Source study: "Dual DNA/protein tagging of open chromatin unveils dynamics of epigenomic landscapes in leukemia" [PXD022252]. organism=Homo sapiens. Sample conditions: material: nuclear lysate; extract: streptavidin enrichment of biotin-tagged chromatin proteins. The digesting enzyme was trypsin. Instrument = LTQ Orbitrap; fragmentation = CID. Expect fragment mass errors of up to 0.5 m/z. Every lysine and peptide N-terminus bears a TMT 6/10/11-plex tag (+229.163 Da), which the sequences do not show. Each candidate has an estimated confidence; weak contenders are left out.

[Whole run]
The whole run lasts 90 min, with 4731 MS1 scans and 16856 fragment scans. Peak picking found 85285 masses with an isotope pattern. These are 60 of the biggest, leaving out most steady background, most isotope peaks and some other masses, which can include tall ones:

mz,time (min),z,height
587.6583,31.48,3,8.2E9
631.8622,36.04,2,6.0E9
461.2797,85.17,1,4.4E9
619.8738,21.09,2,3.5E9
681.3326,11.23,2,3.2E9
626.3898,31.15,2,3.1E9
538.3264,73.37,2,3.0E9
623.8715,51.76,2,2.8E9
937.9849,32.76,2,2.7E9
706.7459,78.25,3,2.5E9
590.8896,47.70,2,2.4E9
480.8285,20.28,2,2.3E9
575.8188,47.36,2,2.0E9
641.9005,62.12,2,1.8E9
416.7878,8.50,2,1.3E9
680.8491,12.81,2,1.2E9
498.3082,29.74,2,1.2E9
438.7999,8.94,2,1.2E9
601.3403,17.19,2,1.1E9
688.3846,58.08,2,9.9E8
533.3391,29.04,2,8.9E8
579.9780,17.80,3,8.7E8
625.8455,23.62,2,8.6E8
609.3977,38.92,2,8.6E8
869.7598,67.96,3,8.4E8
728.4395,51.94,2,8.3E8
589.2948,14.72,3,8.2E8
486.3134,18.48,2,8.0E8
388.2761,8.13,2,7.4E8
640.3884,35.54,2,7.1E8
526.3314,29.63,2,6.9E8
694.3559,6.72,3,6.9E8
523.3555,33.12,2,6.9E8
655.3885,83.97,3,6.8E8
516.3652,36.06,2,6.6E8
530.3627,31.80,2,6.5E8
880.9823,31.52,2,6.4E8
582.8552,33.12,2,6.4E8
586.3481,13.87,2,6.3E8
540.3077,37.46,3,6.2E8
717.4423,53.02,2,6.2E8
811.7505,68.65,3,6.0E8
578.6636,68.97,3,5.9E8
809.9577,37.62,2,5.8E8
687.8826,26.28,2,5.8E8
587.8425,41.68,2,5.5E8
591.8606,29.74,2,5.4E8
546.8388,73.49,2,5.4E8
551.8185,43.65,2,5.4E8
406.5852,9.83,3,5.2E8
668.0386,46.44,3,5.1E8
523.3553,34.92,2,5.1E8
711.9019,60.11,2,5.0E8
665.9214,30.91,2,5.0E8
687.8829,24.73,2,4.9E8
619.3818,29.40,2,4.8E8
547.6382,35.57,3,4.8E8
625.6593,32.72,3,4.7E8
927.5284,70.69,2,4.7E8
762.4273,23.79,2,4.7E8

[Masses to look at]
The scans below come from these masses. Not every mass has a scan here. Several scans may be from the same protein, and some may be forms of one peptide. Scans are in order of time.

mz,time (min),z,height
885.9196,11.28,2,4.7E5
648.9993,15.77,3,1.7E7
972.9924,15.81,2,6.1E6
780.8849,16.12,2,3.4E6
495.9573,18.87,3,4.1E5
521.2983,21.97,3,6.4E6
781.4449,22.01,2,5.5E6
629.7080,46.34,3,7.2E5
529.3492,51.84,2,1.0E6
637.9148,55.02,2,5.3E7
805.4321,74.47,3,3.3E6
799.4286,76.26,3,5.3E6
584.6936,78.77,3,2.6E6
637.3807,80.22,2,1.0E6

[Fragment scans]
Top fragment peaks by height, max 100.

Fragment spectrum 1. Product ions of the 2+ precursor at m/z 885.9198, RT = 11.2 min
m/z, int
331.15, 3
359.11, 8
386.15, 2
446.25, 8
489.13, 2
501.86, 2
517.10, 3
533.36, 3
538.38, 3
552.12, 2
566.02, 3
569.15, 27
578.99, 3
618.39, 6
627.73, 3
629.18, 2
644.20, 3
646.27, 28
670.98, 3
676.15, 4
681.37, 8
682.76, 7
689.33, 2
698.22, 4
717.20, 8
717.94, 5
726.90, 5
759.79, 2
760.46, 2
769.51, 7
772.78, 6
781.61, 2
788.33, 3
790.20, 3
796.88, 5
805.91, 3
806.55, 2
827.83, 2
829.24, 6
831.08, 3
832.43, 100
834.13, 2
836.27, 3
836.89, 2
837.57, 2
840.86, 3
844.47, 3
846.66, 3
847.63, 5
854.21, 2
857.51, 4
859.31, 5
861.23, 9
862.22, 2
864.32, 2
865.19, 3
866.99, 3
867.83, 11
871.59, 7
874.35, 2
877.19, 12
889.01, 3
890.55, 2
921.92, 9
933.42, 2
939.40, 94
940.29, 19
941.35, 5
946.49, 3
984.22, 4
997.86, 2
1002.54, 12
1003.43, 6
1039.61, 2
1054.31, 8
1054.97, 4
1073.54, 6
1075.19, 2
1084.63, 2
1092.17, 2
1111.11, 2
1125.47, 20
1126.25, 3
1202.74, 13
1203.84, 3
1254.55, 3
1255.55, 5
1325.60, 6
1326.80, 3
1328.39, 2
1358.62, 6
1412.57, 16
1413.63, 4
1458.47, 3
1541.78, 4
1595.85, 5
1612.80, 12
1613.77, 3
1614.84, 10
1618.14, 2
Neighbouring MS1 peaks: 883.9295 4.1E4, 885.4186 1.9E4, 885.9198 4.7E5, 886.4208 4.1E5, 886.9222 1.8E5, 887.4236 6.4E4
What each peak is:
331.15 → a1
359.11 → b1
446.25 → b2
489.13 → a3
517.10 → b3
552.12 → y5-17
569.15 → y5
618.39 → a4
646.27 → b4
689.33 → a5
698.22 → y6
717.20 → b5
832.43 → b6
861.23 → a7
877.19 → p-18^2
939.40 → y9
940.29 → y9 iso1
1002.54 → b8
1003.43 → b8 iso1
1054.31 → y10
1073.54 → b9
1125.47 → y11
1202.74 → b10
1203.84 → b10 iso1
1254.55 → y12
1325.60 → y13
1358.62 → b12-18
1412.57 → y14
1413.63 → y14 iso1
Interpretation: ESAEADGLAESSYGR - 99%
Source protein: Microtubule cross-linking factor 2 (MTCL2, O94964)

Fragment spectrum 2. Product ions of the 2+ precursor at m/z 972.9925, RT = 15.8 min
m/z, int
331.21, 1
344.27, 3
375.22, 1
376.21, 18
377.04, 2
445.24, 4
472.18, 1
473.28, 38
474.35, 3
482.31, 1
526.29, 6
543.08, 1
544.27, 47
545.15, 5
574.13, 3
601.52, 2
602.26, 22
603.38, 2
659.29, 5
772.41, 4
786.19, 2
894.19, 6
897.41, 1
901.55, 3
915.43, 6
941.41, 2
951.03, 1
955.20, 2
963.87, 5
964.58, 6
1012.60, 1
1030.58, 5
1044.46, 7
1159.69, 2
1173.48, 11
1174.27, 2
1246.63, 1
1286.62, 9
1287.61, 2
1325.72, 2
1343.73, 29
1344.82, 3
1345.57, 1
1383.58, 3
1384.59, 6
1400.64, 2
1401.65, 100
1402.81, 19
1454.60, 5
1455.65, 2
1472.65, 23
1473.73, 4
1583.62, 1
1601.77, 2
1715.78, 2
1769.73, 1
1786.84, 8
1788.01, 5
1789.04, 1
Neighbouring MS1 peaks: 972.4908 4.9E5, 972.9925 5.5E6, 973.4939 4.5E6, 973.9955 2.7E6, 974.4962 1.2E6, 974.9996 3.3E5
What each peak is:
344.27 → b1
376.21 → y1
377.04 → y1 iso1
445.24 → a2
473.28 → y2 or b2
526.29 → y3-18
544.27 → y3
545.15 → y3 iso1
602.26 → b3
603.38 → b3 iso1
659.29 → y4
772.41 → y5
897.41 → b6-18
901.55 → y6
915.43 → b6
1030.58 → y7
1044.46 → b7
1173.48 → b8
1286.62 → b9
1287.61 → b9 iso1
1343.73 → y10
1344.82 → y10 iso1
1383.58 → b10-18
1384.59 → b10-17
1401.65 → b10
1402.81 → b10 iso1
1454.60 → b11-18
1472.65 → b11 or y11
1601.77 → y12
Interpretation: NEEPSEEEIDAPK - 99%
Source protein: Nucleolar RNA helicase 2 (DDX21, Q9NR30)

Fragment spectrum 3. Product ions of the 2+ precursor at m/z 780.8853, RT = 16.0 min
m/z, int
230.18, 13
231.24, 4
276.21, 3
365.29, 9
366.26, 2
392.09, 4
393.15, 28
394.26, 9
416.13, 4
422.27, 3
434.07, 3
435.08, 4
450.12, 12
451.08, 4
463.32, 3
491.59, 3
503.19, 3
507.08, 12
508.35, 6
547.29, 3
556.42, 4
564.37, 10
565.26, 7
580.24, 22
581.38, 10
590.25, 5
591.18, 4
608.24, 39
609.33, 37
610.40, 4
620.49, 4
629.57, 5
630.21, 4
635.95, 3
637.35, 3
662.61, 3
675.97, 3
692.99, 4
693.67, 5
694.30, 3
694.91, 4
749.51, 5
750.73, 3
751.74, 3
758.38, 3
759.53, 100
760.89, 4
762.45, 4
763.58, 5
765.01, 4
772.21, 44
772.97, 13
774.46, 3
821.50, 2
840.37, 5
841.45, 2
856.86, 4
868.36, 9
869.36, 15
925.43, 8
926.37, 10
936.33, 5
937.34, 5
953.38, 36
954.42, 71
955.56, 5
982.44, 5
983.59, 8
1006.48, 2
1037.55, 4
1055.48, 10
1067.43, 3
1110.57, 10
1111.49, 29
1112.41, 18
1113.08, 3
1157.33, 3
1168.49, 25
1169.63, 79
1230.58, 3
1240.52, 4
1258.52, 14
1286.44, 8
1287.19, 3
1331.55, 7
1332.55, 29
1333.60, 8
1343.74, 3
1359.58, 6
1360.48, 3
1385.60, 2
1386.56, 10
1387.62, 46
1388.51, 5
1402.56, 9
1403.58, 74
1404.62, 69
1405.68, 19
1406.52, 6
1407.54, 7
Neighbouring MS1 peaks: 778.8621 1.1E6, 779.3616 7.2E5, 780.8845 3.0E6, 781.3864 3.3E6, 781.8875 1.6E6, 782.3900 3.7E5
What each peak is:
365.29 → a1
393.15 → b1
394.26 → b1 iso1
422.27 → a2
450.12 → b2
507.08 → b3
580.24 → a4
590.25 → b4-18
608.24 → b4
772.21 → p-18^2
840.37 → a6
868.36 → b6
925.43 → b7
936.33 → y8-17
953.38 → y8
954.42 → a8
982.44 → b8
1110.57 → b9
1111.49 → y10
1112.41 → y10 iso1
1168.49 → y11
1240.52 → b10-17
1386.56 → b11
Interpretation: YGGTPYGGQFER - 99%
Source protein: Nucleolar RNA helicase 2 (DDX21, Q9NR30)

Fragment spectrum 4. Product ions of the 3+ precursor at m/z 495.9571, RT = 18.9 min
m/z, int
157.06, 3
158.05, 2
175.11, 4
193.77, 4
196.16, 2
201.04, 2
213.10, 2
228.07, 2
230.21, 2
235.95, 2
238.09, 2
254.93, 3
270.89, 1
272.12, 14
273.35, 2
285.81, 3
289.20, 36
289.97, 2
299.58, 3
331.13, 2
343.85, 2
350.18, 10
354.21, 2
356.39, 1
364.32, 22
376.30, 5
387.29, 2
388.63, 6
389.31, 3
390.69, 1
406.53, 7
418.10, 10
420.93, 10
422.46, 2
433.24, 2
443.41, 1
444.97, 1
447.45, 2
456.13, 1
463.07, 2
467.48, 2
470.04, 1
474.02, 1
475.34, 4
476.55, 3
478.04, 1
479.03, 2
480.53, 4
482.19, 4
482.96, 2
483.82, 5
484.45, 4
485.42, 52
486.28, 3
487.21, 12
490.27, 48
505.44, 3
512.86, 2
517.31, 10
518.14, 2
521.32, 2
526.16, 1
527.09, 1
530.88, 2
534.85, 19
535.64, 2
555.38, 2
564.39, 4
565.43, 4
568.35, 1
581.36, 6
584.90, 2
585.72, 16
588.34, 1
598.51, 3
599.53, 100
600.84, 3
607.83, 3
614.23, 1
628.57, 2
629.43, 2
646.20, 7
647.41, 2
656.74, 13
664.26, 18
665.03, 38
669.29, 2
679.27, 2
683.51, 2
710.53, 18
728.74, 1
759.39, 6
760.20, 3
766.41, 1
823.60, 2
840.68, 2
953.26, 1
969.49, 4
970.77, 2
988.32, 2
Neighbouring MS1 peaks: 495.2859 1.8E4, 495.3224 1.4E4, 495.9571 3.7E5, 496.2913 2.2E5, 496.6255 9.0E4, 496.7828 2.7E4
What each peak is:
157.06 → y1-18
175.11 → y1
272.12 → y2-17
289.20 → y2
364.32 → b4^2
418.10 → y3
420.93 → b5^2
485.42 → b6^2
490.27 → p-18^3
517.31 → y4
518.14 → y4 iso1
534.85 → b7^2
581.36 → b3-17
598.51 → b3
599.53 → b8^2
656.74 → b9^2
710.53 → b4-17
759.39 → y6
760.20 → y6 iso1
840.68 → b5
Interpretation: RIVELEVENR - 99%
Source protein: Microtubule cross-linking factor 2 (MTCL2, O94964)

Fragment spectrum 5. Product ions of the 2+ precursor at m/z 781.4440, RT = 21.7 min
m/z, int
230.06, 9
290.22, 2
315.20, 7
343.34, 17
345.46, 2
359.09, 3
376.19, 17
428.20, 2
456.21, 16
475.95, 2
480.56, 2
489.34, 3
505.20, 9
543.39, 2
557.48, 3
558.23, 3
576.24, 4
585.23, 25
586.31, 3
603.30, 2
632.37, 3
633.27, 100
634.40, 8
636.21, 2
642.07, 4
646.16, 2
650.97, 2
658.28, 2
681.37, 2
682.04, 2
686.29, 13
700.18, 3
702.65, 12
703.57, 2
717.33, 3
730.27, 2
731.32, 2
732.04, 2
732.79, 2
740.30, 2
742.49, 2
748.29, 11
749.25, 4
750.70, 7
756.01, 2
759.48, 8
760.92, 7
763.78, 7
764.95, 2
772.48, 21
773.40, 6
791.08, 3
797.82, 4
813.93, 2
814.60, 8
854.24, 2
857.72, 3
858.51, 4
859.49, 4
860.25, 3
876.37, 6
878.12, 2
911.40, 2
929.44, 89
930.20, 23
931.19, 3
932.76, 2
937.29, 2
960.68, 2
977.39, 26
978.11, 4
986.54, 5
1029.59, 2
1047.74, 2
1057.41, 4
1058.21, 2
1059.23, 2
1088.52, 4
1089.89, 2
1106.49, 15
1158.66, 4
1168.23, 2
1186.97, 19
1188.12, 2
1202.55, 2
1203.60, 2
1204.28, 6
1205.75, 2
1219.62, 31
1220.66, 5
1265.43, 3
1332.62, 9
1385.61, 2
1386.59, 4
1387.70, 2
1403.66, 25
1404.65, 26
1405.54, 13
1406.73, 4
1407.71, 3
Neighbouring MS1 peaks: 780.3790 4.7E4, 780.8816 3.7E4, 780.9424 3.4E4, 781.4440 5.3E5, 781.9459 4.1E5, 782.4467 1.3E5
What each peak is:
315.20 → a1
343.34 → b1
359.09 → y1-17
376.19 → y1
428.20 → a2
456.21 → b2
489.34 → y7^2
505.20 → y2
558.23 → y3-18
576.24 → y3
585.23 → b3
586.31 → b3 iso1
633.27 → y4
634.40 → y4 iso1
686.29 → b4
748.29 → y5
749.25 → y5 iso1
772.48 → p-18^2
814.60 → b5
876.37 → y6
911.40 → b6-18
929.44 → b6
977.39 → y7
986.54 → b7
1057.41 → b8
1058.21 → b8 iso1
1088.52 → y8-18
1106.49 → y8
1219.62 → y9
1220.66 → y9 iso1
Interpretation: LLETQDGAEK - 99%
Source protein: Kinetochore protein Spc24 (SPC24, Q8NBT2)

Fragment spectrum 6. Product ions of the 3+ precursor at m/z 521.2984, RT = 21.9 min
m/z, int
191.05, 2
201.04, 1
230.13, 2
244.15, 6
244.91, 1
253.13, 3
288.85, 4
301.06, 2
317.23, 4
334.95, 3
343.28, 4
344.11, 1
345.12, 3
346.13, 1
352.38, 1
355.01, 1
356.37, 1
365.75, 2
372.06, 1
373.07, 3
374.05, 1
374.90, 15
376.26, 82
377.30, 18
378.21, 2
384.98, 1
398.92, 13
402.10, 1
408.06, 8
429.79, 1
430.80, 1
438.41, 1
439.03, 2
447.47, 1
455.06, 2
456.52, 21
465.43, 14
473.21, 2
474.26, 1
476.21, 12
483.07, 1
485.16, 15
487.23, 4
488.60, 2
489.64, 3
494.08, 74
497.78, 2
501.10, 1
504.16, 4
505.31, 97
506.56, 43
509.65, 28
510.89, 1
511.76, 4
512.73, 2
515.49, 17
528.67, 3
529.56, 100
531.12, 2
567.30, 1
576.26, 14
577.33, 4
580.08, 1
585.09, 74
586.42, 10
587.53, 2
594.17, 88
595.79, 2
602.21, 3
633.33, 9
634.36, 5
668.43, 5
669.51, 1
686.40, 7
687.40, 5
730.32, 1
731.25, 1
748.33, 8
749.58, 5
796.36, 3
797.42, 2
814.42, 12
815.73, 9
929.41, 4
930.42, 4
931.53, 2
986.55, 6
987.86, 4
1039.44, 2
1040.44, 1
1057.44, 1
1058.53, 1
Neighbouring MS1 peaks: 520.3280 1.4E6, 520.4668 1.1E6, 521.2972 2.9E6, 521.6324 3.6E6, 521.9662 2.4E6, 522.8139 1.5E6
The same neutral mass as scan 5, in a different charge state and at about the same time. The peaks in common include scan 5's b5, b6, b7, y1, y2, y3, y4 and y5.
What each peak is:
253.13 → y2^2
317.23 → y4^2
343.28 → b1
365.75 → y5-18^2
374.90 → y5^2
376.26 → y1
377.30 → y1 iso1
398.92 → b5-18^2
465.43 → b6^2
487.23 → y2-18
494.08 → b7^2
505.31 → y2
515.49 → p-18^3
529.56 → b8^2
576.26 → y3
577.33 → y3 iso1
585.09 → b9-18^2
594.17 → b9^2
633.33 → y4
634.36 → y4 iso1
668.43 → b4-18
669.51 → b4-18 iso1
686.40 → b4
748.33 → y5
814.42 → b5
929.41 → b6
986.55 → b7
Interpretation: LLETQDGAEK - 99%
Source protein: Kinetochore protein Spc24 (SPC24, Q8NBT2)

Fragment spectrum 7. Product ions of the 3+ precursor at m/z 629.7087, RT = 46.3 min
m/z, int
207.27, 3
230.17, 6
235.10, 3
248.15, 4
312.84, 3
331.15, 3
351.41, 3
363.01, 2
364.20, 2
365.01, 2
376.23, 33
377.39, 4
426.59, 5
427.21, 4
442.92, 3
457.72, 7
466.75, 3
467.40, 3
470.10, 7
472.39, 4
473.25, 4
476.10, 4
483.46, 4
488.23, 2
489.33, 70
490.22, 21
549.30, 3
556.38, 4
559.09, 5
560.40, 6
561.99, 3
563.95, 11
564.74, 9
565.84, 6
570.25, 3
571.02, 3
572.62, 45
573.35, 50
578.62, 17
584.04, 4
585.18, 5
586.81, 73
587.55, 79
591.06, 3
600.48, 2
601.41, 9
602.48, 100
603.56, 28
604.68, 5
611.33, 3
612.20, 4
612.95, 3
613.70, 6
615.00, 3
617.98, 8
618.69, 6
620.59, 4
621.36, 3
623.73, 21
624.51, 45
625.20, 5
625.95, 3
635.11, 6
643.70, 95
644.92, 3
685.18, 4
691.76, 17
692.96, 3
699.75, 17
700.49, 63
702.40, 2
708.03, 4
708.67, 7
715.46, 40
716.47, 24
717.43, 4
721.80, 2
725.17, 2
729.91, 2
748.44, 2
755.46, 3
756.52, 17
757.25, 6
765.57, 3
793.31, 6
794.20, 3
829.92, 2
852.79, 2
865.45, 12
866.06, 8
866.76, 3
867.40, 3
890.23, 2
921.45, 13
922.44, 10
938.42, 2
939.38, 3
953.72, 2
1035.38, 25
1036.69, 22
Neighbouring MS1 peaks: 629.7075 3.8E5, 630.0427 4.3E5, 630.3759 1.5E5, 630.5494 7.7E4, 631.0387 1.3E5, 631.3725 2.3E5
What each peak is:
376.23 → y1
377.39 → y1 iso1
489.33 → y2
490.22 → y2 iso1
586.81 → b8^2
602.48 → y3
603.56 → y3 iso1
623.73 → p-18^3
643.70 → b9^2
699.75 → b10^2
715.46 → y4
716.47 → y4 iso1
756.52 → b11^2
793.31 → b5
794.20 → b5 iso1
921.45 → b6
1035.38 → b7
Interpretation: LESAYQNHLILK - 99%
Source protein: Anoctamin-10 (ANO10, Q9NW15)

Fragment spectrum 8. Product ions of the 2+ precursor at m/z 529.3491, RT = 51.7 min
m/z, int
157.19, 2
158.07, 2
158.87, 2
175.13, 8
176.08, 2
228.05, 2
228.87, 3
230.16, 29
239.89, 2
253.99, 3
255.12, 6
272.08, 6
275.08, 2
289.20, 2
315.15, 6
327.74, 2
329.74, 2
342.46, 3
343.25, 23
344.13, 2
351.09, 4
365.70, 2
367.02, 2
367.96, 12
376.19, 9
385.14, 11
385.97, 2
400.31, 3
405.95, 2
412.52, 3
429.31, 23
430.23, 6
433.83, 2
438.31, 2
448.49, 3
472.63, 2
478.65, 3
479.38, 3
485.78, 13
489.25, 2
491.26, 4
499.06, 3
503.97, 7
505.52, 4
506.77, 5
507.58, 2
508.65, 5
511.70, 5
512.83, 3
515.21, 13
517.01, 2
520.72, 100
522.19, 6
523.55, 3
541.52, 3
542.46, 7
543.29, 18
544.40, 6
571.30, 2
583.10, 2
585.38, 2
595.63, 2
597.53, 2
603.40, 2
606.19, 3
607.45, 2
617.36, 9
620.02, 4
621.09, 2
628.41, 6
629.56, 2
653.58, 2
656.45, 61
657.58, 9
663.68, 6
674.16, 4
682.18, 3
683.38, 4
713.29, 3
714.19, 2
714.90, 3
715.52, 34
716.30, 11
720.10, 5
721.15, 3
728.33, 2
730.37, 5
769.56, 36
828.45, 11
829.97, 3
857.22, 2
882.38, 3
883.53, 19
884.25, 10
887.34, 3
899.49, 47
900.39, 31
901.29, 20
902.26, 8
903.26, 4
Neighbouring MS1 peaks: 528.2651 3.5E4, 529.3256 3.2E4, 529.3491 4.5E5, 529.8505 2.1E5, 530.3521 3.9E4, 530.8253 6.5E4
What each peak is:
175.13 → y1
289.20 → y2
343.25 → b1
385.14 → y3-17
385.97 → y3-17 iso1
515.21 → y4
520.72 → p-18^2
543.29 → b3
544.40 → b3 iso1
656.45 → b4
657.58 → b4 iso1
715.52 → y6
769.56 → b5
883.53 → b6
Interpretation: LSLILNR - 65%; alternatively ISILINR - 15%; alternatively LSLIINR - 15%
Leucine and isoleucine cannot be told apart here.
Source protein: Albumin (ALB, P02769, Bos taurus) (or a close relative), a common contaminant

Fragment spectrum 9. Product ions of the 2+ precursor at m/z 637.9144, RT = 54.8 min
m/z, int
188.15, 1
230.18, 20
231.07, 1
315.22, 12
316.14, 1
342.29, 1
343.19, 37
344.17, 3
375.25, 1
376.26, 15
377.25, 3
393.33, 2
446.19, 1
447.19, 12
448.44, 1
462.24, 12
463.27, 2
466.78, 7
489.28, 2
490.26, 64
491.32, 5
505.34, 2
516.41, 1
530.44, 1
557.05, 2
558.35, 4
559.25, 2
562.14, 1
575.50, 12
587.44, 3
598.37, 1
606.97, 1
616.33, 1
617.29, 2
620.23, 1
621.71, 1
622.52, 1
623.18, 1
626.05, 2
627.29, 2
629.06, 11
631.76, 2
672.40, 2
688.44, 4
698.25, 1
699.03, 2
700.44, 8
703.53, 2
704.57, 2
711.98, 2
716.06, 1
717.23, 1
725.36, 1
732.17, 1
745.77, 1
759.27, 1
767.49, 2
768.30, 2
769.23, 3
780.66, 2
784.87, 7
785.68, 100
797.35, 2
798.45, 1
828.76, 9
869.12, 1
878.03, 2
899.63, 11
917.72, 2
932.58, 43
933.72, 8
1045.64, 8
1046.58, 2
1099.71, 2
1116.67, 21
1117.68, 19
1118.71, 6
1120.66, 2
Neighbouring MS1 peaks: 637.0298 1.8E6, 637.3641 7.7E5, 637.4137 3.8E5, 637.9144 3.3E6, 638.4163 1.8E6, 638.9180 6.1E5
What each peak is:
315.22 → a1
343.19 → b1
376.26 → y1
377.25 → y1 iso1
447.19 → y2
462.24 → a2
466.78 → y6^2
490.26 → b2
491.32 → b2 iso1
558.35 → y3-17
559.25 → y3-17 iso1
575.50 → y3
587.44 → b3
629.06 → p-18^2
672.40 → a4
688.44 → y4
700.44 → b4
785.68 → y5
828.76 → b5
899.63 → b6
932.58 → y6
933.72 → y6 iso1
Interpretation: LFPIQAK - 99%
Source protein: Nucleolar RNA helicase 2 (DDX21, Q9NR30)

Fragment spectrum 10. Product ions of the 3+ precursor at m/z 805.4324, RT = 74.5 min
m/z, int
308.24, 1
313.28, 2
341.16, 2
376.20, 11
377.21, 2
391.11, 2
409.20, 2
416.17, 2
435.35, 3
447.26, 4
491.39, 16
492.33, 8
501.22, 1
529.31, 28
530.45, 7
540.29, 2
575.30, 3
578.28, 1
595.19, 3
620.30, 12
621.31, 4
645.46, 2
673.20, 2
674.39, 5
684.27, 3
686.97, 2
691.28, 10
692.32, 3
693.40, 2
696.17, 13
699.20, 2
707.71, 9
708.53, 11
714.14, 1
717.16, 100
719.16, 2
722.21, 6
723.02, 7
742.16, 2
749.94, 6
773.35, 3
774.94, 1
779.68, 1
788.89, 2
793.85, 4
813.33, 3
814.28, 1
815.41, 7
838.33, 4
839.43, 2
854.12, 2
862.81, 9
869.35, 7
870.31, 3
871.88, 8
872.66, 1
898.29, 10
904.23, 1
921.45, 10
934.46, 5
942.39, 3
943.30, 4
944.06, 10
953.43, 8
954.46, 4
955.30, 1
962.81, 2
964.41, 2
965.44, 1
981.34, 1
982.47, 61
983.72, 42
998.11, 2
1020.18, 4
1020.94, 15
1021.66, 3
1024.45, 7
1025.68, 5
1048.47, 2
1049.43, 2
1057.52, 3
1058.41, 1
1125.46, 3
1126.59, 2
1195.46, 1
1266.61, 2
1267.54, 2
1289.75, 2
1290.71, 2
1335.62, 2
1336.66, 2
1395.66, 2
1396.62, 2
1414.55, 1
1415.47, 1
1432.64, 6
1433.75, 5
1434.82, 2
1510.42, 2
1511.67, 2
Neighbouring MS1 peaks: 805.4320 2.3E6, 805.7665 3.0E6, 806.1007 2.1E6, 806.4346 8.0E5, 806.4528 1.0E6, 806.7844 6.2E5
What each peak is:
376.20 → y1
377.21 → y1 iso1
416.17 → b2
491.39 → y2
529.31 → b3
530.45 → b3 iso1
620.30 → y3
621.31 → y3 iso1
645.46 → b10^2
674.39 → y4-17
686.97 → b11-18^2
691.28 → y4
692.32 → y4 iso1
696.17 → b11^2
708.53 → y11-17^2
717.16 → y11^2
773.35 → y12^2
838.33 → y5
839.43 → y5 iso1
862.81 → b14^2
869.35 → b6
870.31 → b6 iso1
898.29 → b15^2
934.46 → y15-18^2
953.43 → y6
982.47 → b7
1024.45 → y7
1125.46 → y8
1126.59 → y8 iso1
1289.75 → b10
1290.71 → b10 iso1
1335.62 → y10
1336.66 → y10 iso1
1432.64 → y11
1433.75 → y11 iso1
Interpretation: DAIPENLPPLTADFAEDK - 99%
Source protein: Albumin (ALB, P02769, Bos taurus), a common contaminant

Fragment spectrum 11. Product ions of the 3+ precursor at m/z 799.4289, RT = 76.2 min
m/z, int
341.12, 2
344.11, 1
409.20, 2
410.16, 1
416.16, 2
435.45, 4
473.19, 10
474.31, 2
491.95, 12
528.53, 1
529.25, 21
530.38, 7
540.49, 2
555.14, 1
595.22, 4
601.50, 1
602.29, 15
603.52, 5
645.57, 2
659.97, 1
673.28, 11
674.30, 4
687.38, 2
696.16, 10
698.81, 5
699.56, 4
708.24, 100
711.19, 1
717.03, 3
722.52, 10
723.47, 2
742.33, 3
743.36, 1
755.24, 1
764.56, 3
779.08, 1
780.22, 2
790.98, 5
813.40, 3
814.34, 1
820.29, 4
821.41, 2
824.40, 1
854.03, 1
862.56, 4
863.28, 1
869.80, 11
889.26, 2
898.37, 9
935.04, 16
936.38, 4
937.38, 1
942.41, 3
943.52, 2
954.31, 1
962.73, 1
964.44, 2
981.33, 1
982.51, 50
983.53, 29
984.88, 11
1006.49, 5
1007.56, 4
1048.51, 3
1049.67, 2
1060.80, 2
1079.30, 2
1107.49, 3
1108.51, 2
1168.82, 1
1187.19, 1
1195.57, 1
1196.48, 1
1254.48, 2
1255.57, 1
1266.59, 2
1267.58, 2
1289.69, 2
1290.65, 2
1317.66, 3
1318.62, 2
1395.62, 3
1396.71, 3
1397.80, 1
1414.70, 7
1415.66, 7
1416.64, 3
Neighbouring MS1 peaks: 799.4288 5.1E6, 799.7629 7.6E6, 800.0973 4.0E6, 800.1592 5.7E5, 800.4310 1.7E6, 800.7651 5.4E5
Compared with scan 10, the neutral mass is about 18.01 Da lighter. The peaks in common include scan 10's b3, b7, b10, b10^2, b11^2, b14^2 and b15^2. Moved by the same mass: scan 10's y2 to 473.19, y3 to 602.29, y4 to 673.28, y5 to 820.29, y7 to 1006.49.
What each peak is:
473.19 → y2
474.31 → y2 iso1
491.95 → b7^2
529.25 → b3
530.38 → b3 iso1
602.29 → y3
645.57 → b10^2
673.28 → y4
674.30 → y4 iso1
696.16 → b11^2
698.81 → y11-18^2
708.24 → y11^2
722.52 → b12-18^2
764.56 → y12^2
820.29 → y5
862.56 → b14^2
898.37 → b15^2
982.51 → b7
983.53 → b7 iso1
1006.49 → y7
1007.56 → y7 iso1
1107.49 → y8
1108.51 → y8 iso1
1289.69 → b10
1290.65 → b10 iso1
1317.66 → y10
1318.62 → y10 iso1
1396.71 → y11-18
1397.80 → y11-18 iso1
1414.70 → y11
1415.66 → y11 iso1
Interpretation: DAIPENLPPLTADFAED[-18.0106]K - 80%; alternatively DAIPENLPPLTADFAE[-18.0106]DK - 5%
The peaks do not settle the modification site.
Source protein: Albumin (ALB, P02769, Bos taurus), a common contaminant

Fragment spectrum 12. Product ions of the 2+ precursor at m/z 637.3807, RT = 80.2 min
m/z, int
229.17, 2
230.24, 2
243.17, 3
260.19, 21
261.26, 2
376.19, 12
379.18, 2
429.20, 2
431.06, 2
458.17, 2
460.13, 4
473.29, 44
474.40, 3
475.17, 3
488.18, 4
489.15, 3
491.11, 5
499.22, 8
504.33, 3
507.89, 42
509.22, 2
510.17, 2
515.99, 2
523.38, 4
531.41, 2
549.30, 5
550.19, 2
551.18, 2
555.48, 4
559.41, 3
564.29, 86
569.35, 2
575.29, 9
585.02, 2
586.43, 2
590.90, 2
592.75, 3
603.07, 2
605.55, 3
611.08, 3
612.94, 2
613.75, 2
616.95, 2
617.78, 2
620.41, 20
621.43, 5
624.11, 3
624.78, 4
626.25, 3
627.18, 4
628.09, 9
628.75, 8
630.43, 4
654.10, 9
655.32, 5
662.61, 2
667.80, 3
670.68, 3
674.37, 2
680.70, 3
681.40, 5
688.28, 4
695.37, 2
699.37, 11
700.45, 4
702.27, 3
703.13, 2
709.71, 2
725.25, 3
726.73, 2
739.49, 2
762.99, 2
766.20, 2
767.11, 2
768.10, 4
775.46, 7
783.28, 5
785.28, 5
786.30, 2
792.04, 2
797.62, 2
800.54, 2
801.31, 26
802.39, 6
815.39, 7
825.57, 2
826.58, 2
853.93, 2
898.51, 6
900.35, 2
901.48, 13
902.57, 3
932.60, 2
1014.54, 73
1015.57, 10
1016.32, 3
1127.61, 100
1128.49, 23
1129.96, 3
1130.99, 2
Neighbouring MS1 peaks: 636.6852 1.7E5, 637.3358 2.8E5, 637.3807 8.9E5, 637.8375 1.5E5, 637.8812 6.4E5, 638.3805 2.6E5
What each peak is: no ion series assigned
Interpretation: unidentified

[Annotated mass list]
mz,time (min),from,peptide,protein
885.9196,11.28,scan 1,ESAEADGLAESSYGR,MTCL2
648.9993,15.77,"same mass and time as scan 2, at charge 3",NEEPSEEEIDAPK,DDX21
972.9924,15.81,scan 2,NEEPSEEEIDAPK,DDX21
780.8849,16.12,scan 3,YGGTPYGGQFER,DDX21
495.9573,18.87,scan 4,RIVELEVENR,MTCL2
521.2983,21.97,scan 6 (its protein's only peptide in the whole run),LLETQDGAEK,SPC24 (rests on one peptide)
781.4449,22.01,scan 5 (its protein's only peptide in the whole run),LLETQDGAEK,SPC24 (rests on one peptide)
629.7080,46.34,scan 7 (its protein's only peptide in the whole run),LESAYQNHLILK,ANO10 (rests on one peptide)
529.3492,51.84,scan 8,LSLILNR (I or L uncertain),"ALB of Bos taurus (or a close relative), a contaminant"
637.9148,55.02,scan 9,LFPIQAK,DDX21
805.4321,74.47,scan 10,DAIPENLPPLTADFAEDK,"ALB of Bos taurus, a contaminant"
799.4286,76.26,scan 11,DAIPENLPPLTADFAED[-18.0106]K (site uncertain),"ALB of Bos taurus, a contaminant"
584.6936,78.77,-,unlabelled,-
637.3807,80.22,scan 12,unlabelled,-

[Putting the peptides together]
- Scans 1 and 4: 2 peptides of Microtubule cross-linking factor 2 (MTCL2, O94964). These scans cover residues 463-472 and 1289-1303 of its 1661 residues.
- Scans 2, 3 and 9: 3 peptides of Nucleolar RNA helicase 2 (DDX21, Q9NR30). These scans cover residues 117-129, 209-215 and 293-304 of its 783 residues.
- Scans 8, 10 and 11: 2 peptides of Albumin (ALB, P02769, Bos taurus), a common contaminant. These scans cover residues 319-336 and 476-482 of its 607 residues. 1 of the peptides could also come from a close relative.